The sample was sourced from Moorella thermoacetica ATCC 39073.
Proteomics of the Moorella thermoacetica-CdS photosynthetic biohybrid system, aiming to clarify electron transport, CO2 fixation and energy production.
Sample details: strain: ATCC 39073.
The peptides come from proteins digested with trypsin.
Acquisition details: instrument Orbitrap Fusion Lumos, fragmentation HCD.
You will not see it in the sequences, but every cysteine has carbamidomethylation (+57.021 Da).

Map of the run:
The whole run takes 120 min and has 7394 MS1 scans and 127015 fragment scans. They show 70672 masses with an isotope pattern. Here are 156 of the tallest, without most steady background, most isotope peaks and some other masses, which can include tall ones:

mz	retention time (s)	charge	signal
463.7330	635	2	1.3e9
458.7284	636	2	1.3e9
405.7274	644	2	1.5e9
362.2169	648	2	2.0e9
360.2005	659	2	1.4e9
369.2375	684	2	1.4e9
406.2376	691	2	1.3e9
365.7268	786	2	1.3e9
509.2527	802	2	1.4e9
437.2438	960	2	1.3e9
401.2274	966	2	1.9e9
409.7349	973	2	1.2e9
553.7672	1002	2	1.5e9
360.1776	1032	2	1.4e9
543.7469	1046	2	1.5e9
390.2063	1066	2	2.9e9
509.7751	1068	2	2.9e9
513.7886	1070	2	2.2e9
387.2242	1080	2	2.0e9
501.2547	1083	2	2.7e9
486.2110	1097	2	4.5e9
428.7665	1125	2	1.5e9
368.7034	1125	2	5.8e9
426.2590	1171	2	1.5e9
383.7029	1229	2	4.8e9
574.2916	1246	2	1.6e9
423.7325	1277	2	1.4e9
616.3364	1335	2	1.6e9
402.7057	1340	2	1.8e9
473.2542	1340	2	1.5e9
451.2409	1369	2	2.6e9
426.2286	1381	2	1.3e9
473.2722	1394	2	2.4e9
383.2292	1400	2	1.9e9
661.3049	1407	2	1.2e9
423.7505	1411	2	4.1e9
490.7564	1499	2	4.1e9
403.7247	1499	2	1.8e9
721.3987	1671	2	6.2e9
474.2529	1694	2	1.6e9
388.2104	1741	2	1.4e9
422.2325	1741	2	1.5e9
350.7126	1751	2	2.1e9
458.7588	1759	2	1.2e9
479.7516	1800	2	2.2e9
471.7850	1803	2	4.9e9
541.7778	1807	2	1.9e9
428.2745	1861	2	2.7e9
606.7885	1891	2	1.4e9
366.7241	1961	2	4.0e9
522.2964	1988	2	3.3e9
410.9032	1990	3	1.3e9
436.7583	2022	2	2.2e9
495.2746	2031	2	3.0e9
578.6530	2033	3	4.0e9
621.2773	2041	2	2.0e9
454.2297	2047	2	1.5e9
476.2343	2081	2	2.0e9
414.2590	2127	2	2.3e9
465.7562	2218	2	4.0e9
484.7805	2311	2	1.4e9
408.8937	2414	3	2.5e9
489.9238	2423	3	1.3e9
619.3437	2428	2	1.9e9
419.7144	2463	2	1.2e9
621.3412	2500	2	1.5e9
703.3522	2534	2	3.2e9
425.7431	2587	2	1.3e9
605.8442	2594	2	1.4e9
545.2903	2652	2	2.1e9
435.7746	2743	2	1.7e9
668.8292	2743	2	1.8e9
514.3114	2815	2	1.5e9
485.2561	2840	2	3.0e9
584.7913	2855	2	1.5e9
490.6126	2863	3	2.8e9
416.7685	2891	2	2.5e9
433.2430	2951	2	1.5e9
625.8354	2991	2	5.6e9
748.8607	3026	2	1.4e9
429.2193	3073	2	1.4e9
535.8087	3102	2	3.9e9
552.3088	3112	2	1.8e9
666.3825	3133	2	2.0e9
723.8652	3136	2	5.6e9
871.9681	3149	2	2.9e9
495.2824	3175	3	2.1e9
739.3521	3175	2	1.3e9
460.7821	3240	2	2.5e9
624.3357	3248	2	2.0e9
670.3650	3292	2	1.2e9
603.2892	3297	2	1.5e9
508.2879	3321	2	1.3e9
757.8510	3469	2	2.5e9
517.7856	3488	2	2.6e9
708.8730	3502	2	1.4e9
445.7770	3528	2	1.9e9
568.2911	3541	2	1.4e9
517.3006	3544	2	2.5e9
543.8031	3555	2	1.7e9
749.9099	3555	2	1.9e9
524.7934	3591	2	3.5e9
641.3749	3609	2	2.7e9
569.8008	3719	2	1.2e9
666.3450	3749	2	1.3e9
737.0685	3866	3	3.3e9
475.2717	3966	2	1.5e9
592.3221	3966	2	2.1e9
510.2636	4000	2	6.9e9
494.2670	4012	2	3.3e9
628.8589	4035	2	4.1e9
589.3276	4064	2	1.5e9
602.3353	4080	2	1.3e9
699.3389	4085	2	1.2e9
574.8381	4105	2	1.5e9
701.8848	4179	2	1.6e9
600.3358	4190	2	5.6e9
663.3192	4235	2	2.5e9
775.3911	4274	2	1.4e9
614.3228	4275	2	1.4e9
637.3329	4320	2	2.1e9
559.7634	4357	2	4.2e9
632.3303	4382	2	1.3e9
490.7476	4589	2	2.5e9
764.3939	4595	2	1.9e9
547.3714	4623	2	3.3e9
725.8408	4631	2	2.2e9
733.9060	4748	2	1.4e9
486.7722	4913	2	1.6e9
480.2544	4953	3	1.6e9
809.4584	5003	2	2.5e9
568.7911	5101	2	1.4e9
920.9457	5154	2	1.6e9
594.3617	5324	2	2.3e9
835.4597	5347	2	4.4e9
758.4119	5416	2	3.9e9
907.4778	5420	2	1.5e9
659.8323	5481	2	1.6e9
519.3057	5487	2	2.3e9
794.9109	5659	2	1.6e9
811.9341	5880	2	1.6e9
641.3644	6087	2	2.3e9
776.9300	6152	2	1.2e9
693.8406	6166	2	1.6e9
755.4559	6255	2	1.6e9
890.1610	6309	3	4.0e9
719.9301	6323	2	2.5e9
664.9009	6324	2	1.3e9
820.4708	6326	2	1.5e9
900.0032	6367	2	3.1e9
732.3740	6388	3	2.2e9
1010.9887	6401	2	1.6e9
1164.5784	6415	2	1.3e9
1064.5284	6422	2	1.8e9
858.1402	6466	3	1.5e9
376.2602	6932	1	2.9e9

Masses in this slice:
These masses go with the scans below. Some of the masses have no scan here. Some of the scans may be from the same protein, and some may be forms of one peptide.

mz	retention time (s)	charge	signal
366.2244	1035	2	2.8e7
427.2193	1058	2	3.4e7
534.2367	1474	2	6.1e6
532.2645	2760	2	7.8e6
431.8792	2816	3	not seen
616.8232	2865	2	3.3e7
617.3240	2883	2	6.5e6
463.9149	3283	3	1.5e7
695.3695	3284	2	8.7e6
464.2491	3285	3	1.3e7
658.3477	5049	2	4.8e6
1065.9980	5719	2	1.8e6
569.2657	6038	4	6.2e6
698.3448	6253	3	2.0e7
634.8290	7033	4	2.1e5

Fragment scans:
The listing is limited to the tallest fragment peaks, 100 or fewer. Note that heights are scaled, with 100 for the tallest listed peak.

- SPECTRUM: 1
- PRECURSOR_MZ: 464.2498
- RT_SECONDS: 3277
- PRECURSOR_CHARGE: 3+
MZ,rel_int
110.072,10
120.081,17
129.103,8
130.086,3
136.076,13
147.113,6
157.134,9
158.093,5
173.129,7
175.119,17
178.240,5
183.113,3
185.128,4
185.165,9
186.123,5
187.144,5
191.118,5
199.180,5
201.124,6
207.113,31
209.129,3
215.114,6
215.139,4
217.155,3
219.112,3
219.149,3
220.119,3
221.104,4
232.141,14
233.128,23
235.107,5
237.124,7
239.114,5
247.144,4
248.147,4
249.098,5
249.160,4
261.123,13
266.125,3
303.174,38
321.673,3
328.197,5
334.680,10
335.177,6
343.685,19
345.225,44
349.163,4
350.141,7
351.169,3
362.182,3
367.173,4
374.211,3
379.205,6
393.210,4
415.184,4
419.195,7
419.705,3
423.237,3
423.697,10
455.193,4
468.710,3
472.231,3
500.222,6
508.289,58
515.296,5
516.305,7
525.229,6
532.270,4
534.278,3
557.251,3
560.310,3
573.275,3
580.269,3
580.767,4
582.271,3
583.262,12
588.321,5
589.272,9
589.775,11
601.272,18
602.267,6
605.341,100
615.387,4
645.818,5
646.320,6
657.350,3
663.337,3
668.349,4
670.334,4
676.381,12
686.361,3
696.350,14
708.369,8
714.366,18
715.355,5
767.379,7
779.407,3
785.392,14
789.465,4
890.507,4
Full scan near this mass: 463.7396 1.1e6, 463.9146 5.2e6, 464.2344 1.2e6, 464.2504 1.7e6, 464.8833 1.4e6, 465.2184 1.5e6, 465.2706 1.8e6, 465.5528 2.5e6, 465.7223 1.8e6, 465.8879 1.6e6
Candidate: SFQHTLAPYLGR with an M+1 precursor
Assignment confidence: secure
Identified fragments: immonium H = 110.072, immonium F = 120.081, immonium Y = 136.076, LA-CO internal = 157.134, y1-NH3 = 158.093, y1 = 175.119, LA internal = 185.128, TL-CO internal = 187.144, a2 = 207.113, y2-NH3 = 215.114, TL internal = 215.139, HT-H2O internal = 221.104, y2 = 232.141, PY-CO internal = 233.128, b2 = 235.107, HT internal = 239.114, PY internal = 261.123, QH internal = 266.125, y5 2+ = 303.174, y3-NH3 = 328.197, a3 = 335.177, y3 = 345.225, b6-NH3 2+ = 349.163, QHT internal = 367.173, PYL internal = 374.211, HTLA internal = 423.237, a4 = 472.231, b4 = 500.222, y4 = 508.289, a5 = 573.275, b5-H2O = 583.262, y5-NH3 = 588.321, b5 = 601.272, y5 = 605.341, y6 = 676.381, a6 = 686.361, b6-H2O = 696.350, b6 = 714.366, b7-H2O = 767.379, b7 = 785.392, y7 = 789.465, y8 = 890.507

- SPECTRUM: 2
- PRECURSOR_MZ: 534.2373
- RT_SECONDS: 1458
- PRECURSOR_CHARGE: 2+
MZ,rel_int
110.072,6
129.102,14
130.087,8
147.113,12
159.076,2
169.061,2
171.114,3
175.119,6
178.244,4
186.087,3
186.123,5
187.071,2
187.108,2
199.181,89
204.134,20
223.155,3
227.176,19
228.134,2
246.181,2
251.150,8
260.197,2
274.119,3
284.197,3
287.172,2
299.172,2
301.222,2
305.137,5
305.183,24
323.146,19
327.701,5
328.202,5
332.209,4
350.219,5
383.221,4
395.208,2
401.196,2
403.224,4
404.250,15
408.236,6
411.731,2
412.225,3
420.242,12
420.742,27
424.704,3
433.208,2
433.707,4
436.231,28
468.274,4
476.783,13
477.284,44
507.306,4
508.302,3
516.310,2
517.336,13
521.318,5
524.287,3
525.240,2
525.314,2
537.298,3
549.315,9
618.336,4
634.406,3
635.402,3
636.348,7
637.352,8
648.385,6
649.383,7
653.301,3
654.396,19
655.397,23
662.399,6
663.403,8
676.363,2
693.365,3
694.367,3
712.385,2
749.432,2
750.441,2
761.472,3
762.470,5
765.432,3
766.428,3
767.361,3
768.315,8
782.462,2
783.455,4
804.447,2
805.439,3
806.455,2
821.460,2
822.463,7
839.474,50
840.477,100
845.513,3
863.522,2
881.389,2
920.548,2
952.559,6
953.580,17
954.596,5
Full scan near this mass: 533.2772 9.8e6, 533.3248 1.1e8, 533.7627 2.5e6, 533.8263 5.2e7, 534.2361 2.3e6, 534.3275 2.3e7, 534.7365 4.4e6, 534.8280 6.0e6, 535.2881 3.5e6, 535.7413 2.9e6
Candidate: unidentified

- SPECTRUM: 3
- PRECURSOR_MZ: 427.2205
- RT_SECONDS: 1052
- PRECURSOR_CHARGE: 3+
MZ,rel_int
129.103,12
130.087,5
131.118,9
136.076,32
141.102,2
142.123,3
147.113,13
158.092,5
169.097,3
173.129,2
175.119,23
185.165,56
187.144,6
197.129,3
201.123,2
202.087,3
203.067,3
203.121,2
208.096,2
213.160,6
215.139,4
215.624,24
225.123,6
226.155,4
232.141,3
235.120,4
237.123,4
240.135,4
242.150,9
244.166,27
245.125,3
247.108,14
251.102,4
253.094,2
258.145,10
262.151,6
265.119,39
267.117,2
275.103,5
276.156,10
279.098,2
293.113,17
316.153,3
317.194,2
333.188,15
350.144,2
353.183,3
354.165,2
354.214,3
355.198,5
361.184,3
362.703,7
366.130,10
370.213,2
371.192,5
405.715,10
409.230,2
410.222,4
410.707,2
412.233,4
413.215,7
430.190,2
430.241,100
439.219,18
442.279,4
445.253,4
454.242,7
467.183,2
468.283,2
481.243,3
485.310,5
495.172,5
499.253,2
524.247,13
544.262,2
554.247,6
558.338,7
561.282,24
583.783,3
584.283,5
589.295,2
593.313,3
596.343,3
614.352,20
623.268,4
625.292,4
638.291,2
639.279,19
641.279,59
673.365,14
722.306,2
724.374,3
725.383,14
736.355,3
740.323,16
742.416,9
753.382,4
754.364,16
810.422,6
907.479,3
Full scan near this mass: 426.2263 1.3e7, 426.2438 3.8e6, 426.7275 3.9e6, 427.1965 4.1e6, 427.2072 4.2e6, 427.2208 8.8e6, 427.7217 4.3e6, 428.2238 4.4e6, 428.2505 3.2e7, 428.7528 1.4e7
Candidate: IGDSPHDIQAAR
Assignment confidence: probable
Identified fragments: y1-NH3 = 158.092, y1 = 175.119, a3 = 258.145, y3 = 317.194, y7 2+ = 405.715, y4 = 445.253, y8 2+ = 454.242, b11-H2O 2+ = 544.262, y5 = 558.338, y11 2+ = 583.783, y6 = 673.365, b7 = 722.306, y7 = 810.422, y8 = 907.479

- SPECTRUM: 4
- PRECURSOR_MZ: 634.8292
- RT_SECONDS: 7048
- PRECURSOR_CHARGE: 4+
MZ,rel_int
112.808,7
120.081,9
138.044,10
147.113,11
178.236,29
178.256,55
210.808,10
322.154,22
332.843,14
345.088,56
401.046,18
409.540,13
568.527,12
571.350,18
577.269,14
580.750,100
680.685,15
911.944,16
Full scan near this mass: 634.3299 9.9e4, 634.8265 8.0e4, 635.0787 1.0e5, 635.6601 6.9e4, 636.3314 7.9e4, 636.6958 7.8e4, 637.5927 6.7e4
Candidate: unidentified

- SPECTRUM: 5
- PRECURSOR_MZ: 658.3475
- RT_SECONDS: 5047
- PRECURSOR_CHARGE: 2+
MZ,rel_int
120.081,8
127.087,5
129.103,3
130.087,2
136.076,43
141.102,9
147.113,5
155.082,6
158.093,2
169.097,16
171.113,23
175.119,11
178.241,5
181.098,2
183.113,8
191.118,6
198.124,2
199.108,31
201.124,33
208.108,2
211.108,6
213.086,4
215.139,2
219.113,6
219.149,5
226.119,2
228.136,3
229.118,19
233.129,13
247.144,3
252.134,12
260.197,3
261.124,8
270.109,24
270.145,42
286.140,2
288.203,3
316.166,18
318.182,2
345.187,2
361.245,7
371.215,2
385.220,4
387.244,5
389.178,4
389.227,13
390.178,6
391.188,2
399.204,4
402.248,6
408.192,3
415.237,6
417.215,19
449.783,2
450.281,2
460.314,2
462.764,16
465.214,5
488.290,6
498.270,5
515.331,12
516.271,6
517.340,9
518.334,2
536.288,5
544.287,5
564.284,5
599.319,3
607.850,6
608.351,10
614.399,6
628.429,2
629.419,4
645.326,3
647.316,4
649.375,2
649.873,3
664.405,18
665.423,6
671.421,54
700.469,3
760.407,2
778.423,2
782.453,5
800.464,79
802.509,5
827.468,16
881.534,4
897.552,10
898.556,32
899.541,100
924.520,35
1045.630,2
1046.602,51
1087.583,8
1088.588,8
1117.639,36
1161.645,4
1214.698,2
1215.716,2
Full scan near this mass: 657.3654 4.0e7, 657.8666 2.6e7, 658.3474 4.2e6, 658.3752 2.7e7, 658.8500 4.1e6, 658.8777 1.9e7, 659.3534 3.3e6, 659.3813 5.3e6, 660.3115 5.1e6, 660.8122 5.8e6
Candidate: EVYPYFGVTLK
Assignment confidence: probable
Identified fragments: immonium F = 120.081, y1-H2O = 129.103, y1-NH3 = 130.087, immonium Y = 136.076, y1 = 147.113, a2 = 201.124, b2-H2O = 211.108, b2 = 229.118, y2 = 260.197, y3 = 361.245, PYF internal = 408.192, y4 = 460.314, y8 2+ = 462.764, PYFG internal = 465.214, y5 = 517.340, PYFGV internal = 564.284, y6 = 664.405, y7 = 827.468, y8 = 924.520, y9 = 1087.583, y9 isotope = 1088.588
Looks chimeric with: TPAFVEGVINLR/2 at m/z 658.37, with y1 = 175.119, b2 = 199.108, b3 = 270.145, y2 = 288.203, y3 = 402.248, b4 = 417.215, y4 = 515.331, y5 = 614.399, b6 = 645.326, y6 = 671.421, y7 = 800.464, y9 = 1046.602, y10 = 1117.639, y11 = 1214.698

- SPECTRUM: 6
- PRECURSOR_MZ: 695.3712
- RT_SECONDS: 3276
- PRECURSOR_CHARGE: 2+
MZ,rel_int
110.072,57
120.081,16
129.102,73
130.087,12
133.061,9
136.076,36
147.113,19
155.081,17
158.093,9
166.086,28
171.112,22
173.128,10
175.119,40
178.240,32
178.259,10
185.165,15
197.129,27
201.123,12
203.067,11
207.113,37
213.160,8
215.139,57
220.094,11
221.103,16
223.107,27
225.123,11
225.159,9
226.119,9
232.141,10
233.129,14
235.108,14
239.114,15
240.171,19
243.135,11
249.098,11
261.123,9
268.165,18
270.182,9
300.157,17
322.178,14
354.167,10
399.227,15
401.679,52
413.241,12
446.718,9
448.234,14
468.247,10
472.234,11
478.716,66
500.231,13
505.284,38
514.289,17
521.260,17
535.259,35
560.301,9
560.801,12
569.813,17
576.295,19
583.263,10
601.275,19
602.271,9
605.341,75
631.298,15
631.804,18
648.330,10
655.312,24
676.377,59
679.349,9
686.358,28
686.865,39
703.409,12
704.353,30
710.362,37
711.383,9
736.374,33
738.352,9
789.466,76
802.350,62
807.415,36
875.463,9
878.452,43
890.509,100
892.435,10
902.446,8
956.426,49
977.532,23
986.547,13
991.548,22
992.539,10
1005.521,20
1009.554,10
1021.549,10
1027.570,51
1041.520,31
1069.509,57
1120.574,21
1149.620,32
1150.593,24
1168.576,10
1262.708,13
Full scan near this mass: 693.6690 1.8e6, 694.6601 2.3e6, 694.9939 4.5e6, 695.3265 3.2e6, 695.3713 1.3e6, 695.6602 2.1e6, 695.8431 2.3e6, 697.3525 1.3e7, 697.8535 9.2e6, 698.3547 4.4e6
Candidate: SFQHTLAPYLGR
Assignment confidence: secure
Identified fragments: immonium H = 110.072, immonium F = 120.081, immonium Y = 136.076, y1-NH3 = 158.093, y1 = 175.119, a2 = 207.113, y2 = 232.141, b2 = 235.108, a4 = 472.234, b4 = 500.231, y9-H2O 2+ = 505.284, y9 2+ = 514.289, y10-NH3 2+ = 569.813, b5-H2O = 583.263, b5 = 601.275, y5 = 605.341, y6 = 676.377, prec-H2O 2+ = 686.358, prec-NH3 2+ = 686.865, y7 = 789.466, y8 = 890.509, y9-H2O = 1009.554, y9 = 1027.570

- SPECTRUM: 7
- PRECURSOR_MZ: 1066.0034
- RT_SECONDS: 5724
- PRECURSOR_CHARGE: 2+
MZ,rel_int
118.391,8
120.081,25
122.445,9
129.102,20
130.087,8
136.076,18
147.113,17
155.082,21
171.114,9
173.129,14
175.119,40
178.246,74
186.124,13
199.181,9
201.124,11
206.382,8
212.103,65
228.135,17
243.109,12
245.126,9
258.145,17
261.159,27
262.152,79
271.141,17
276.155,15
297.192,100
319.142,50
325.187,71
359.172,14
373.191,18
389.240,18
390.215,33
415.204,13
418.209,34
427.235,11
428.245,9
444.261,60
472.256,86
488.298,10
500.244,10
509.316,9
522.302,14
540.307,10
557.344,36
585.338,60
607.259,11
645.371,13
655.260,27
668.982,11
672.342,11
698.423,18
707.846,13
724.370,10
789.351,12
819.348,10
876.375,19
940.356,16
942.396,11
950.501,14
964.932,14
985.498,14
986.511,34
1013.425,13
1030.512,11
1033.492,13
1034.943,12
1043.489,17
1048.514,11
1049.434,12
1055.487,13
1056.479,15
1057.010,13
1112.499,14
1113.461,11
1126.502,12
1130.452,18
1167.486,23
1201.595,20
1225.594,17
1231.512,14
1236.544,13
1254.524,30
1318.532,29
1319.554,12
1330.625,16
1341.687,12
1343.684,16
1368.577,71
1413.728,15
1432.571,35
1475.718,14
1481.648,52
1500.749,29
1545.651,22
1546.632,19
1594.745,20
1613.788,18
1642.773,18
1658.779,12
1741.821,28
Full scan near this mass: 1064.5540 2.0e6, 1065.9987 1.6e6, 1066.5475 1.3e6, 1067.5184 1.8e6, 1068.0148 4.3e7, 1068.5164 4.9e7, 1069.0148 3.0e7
Candidate: unidentified

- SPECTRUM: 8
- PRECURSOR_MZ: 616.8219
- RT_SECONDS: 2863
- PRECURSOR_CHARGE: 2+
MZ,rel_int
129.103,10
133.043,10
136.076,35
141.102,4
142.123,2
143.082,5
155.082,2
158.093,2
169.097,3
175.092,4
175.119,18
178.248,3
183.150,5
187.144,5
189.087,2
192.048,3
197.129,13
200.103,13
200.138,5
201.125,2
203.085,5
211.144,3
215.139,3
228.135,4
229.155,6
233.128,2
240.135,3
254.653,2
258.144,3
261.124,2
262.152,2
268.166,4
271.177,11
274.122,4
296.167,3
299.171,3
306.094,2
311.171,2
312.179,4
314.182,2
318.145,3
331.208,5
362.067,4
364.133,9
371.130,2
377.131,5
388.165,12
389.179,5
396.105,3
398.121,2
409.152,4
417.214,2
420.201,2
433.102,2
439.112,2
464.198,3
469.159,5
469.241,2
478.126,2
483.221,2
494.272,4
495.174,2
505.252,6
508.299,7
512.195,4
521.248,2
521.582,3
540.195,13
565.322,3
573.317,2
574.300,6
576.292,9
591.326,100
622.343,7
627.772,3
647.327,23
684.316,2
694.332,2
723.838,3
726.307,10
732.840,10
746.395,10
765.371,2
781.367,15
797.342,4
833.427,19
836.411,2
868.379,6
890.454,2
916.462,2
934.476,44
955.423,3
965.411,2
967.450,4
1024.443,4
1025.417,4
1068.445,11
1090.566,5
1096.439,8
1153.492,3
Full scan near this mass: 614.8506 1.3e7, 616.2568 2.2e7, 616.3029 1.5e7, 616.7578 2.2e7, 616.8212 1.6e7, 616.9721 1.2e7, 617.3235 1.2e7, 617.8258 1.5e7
Candidate: AAGVTSVAAGWSR
Assignment confidence: secure
Identified fragments: b2 = 143.082, y1-NH3 = 158.093, y1 = 175.119, b3 = 200.103, AGV internal = 228.135, GVT-H2O internal = 240.135, GVT internal = 258.144, y2 = 262.152, a4 = 271.177, b4 = 299.171, y8 2+ = 417.214, b6-H2O = 469.241, y4 = 505.252, y5 = 576.292, y6 = 647.327, y7 = 746.395, y8 = 833.427, y9-H2O = 916.462, y9 = 934.476, y11 = 1090.566

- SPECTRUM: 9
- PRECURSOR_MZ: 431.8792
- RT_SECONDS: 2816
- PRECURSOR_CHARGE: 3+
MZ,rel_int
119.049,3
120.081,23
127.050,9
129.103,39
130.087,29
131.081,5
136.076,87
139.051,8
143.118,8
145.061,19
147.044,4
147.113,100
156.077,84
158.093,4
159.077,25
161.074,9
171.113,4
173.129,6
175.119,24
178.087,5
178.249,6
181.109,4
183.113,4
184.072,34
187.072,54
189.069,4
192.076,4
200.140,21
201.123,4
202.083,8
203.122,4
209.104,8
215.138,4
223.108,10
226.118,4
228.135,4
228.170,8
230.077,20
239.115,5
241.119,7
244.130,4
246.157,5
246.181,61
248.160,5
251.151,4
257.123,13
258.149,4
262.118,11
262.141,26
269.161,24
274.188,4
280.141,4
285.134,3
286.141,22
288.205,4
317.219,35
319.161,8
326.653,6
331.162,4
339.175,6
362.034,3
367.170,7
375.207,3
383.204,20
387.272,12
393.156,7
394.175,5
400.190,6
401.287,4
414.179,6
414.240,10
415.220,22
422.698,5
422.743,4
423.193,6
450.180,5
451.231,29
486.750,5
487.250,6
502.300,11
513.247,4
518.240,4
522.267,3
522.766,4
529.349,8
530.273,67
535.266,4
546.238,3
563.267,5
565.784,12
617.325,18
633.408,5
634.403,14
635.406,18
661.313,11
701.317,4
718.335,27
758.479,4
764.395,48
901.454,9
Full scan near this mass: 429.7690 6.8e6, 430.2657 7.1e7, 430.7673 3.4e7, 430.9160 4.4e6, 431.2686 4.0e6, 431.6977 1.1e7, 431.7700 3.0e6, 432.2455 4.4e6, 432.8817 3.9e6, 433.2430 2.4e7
Candidate: YSAAHFDDLVR
Assignment confidence: secure
Identified fragments: immonium F = 120.081, immonium Y = 136.076, y1-NH3 = 158.093, y1 = 175.119, a2 = 223.108, y2 = 274.188, AAH internal = 280.141, y3 = 387.272, y7 2+ = 451.231, y8 2+ = 486.750, y8 2+ isotope = 487.250, y4 = 502.300, y9 2+ = 522.267, y9 2+ isotope = 522.766, y10 2+ = 565.784, y5 = 617.325, y6 = 764.395, y7 = 901.454

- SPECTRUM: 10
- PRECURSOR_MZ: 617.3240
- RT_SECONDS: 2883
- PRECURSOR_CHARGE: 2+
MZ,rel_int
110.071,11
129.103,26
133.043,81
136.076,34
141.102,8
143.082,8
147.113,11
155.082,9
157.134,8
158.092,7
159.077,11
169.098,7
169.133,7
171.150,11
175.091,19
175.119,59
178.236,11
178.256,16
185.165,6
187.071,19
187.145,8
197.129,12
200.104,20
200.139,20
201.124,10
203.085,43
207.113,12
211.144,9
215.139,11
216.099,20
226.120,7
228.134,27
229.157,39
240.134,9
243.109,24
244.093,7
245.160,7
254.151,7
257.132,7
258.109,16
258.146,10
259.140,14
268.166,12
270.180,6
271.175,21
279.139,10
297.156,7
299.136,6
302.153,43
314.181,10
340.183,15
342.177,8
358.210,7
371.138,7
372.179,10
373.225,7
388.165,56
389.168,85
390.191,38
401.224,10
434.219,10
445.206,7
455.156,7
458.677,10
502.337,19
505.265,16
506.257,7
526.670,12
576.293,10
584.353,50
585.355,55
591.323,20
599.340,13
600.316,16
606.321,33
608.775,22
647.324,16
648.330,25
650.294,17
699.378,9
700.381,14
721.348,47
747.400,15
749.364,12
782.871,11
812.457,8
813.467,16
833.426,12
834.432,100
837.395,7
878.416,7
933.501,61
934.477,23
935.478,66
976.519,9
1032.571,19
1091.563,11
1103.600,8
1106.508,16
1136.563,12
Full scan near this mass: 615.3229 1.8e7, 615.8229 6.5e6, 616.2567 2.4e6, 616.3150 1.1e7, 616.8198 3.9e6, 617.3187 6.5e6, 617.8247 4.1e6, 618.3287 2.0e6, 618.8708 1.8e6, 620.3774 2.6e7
Candidate: AAGVTSVAAGWSR with an M+1 precursor
Assignment confidence: favoured
Identified fragments: b2 = 143.082, y1-NH3 = 158.092, y1 = 175.119, b3 = 200.104, y5 = 576.293, y6 = 647.324, y6 isotope = 648.330, y8 = 833.426, y8 isotope = 834.432, y9 = 934.477, y9 isotope = 935.478

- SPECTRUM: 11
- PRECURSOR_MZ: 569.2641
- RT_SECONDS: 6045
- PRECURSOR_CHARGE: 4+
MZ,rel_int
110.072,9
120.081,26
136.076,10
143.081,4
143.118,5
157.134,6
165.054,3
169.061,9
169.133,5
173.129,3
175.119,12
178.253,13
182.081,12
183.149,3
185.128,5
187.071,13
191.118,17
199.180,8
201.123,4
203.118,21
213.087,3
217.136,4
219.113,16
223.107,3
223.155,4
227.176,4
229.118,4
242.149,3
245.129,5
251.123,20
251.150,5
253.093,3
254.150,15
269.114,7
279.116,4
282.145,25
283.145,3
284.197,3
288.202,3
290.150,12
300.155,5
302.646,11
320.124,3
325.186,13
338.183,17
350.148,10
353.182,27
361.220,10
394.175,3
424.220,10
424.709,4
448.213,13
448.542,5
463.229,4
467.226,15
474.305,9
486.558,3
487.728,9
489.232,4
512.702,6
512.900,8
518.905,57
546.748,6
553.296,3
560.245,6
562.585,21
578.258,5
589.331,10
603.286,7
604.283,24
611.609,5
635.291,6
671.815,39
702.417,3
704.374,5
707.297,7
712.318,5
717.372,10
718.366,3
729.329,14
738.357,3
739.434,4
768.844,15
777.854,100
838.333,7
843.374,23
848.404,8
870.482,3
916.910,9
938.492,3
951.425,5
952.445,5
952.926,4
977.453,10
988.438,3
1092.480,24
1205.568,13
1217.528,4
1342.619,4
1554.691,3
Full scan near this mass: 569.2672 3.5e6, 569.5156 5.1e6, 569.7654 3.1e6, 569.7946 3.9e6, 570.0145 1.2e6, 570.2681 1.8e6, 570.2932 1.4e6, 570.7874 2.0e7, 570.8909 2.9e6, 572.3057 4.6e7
Candidate: EGLAAFMPDHLDEMLHEYR
Assignment confidence: secure
Identified fragments: immonium H = 110.072, immonium F = 120.081, immonium Y = 136.076, AA internal = 143.081, LA-CO internal = 157.134, b2-H2O = 169.061, y1 = 175.119, LA internal = 185.128, b2 = 187.071, AF-CO internal = 191.118, LD-CO internal = 201.123, PD internal = 213.087, AF internal = 219.113, HL-CO internal = 223.155, LD internal = 229.118, GLA internal = 242.149, FM-CO internal = 251.123, HL internal = 251.150, DH internal = 253.093, FM internal = 279.116, b3-H2O = 282.145, AAF internal = 290.150, b3 = 300.155, y4 2+ = 302.646, y2 = 338.183, PDH internal = 350.148, b4-H2O = 353.182, b5-H2O = 424.220, y6 2+ = 424.709, y10 3+ = 448.213, PDHL internal = 463.229, y3 = 467.226, y11 3+ = 486.558, y7 2+ = 489.232, y12 3+ = 518.905, y8 2+ = 546.748, y13 3+ = 562.585, PDHLD internal = 578.258, y9 2+ = 603.286, y4 = 604.283, y14 3+ = 611.609, y15 3+ = 635.291, y10 2+ = 671.815, PDHLDE internal = 707.297, y5 = 717.372, y11 2+ = 729.329, y12-H2O 2+ = 768.844, y12 2+ = 777.854, y13 2+ = 843.374, y6 = 848.404, y14 2+ = 916.910, y7 = 977.453, y8 = 1092.480, y9 = 1205.568, y10 = 1342.619, y12 = 1554.691

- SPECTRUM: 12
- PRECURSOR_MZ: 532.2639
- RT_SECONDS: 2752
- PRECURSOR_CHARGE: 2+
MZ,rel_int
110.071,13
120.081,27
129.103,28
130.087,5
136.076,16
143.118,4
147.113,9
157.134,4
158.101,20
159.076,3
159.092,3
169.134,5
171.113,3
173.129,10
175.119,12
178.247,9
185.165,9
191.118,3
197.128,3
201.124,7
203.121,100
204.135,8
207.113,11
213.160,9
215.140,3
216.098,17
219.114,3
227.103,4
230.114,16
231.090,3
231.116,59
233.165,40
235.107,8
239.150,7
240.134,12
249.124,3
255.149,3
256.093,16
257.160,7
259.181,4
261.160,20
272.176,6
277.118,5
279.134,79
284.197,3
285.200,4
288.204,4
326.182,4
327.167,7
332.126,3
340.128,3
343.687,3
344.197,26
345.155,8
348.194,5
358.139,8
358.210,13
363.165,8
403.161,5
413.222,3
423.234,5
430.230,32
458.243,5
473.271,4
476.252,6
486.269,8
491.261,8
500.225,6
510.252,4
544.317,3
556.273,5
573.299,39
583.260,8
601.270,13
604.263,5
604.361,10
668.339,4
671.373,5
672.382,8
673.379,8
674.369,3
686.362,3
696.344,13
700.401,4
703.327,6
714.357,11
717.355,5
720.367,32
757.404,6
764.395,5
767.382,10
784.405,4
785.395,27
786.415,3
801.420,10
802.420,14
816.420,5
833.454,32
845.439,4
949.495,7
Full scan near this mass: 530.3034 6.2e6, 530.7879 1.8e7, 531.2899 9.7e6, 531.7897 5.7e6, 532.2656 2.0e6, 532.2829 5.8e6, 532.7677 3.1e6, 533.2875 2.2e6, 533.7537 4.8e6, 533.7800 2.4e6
Relative to scan 6, this peptide measures about 326.21 Da lighter. Recurring here: that scan's b2, b4 and b5. Moved by the same mass: scan 6's y5 to 279.134 (y2 here).
Candidate: SFQHTLAPY
Assignment confidence: secure
Identified fragments: immonium H = 110.071, immonium F = 120.081, immonium Y = 136.076, a2 = 207.113, b2 = 235.107, y2 = 279.134, b3-H2O = 345.155, b3 = 363.165, HTLA internal = 423.234, b4 = 500.225, b5-H2O = 583.260, b5 = 601.270, a6 = 686.362, b6-H2O = 696.344, b6 = 714.357, b7-H2O = 767.382, b7 = 785.395

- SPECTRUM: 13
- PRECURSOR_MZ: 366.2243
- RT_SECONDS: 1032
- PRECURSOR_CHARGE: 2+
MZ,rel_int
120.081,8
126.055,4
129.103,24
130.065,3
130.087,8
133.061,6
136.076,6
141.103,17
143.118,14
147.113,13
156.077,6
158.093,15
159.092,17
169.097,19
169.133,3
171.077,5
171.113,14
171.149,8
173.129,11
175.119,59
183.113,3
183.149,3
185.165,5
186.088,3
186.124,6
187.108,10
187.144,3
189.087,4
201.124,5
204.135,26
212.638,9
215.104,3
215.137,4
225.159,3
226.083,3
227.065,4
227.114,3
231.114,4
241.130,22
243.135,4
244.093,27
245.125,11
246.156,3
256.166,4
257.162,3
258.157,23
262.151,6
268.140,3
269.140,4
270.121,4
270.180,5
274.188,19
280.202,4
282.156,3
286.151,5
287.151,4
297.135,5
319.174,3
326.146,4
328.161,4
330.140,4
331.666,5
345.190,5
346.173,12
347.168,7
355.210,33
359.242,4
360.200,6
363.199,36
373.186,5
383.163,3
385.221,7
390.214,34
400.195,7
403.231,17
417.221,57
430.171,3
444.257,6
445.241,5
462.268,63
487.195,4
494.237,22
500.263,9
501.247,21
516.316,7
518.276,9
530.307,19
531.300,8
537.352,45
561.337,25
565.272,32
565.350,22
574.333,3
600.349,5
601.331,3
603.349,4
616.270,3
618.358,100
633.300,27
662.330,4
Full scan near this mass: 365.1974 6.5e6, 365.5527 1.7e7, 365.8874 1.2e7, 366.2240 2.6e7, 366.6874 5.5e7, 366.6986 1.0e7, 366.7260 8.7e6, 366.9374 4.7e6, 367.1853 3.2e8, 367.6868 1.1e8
Candidate: LGVVTSR
Assignment confidence: secure
Identified fragments: a2 = 143.118, y1-NH3 = 158.093, b2 = 171.113, y1 = 175.119, y2-NH3 = 245.125, GVV internal = 256.166, y2 = 262.151, b3 = 270.180, y3-H2O = 345.190, y3-NH3 = 346.173, y3 = 363.199, y4-H2O = 444.257, y4-NH3 = 445.241, y4 = 462.268, y5 = 561.337, y6-H2O = 600.349, y6-NH3 = 601.331, y6 = 618.358
Looks chimeric with: APAFGDR/2 at m/z 367.19, with b2 = 169.097, y3 = 347.168, y4 = 494.237, y5 = 565.272, y6 = 662.330

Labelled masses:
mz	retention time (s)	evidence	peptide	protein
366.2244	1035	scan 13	LGVVTSR	HAD-superfamily hydrolase subfamily IA, variant 3 (Q2RGY6)
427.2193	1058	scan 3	IGDSPHDIQAAR	HAD-superfamily hydrolase subfamily IA, variant 3 (Q2RGY6)
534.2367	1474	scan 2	unknown	-
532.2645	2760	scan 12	SFQHTLAPY	HAD-superfamily hydrolase subfamily IA, variant 3 (Q2RGY6)
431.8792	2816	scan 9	YSAAHFDDLVR	HAD-superfamily hydrolase subfamily IA, variant 3 (Q2RGY6)
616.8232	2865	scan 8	AAGVTSVAAGWSR	HAD-superfamily hydrolase subfamily IA, variant 3 (Q2RGY6)
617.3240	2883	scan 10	AAGVTSVAAGWSR with an M+1 precursor (uncertain)	HAD-superfamily hydrolase subfamily IA, variant 3 (Q2RGY6), if the peptide is right
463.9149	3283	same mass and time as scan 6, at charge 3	SFQHTLAPYLGR	HAD-superfamily hydrolase subfamily IA, variant 3 (Q2RGY6)
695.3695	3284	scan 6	SFQHTLAPYLGR	HAD-superfamily hydrolase subfamily IA, variant 3 (Q2RGY6)
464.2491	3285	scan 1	SFQHTLAPYLGR with an M+1 precursor	HAD-superfamily hydrolase subfamily IA, variant 3 (Q2RGY6)
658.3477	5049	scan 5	EVYPYFGVTLK	HAD-superfamily hydrolase subfamily IA, variant 3 (Q2RGY6)
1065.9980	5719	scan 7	unknown	-
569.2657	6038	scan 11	EGLAAFMPDHLDEMLHEYR	HAD-superfamily hydrolase subfamily IA, variant 3 (Q2RGY6)
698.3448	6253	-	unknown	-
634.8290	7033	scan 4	unknown	-

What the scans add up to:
- Scans 1, 3, 5, 6, 8, 9, 11, 12 and 13: 8 peptides of HAD-superfamily hydrolase subfamily IA, variant 3 (Moth_2007, Q2RGY6). These scans cover residues 23-34, 40-69, 71-81, 100-106 and 160-184 of its 222 residues. Scan 10 may belong here too.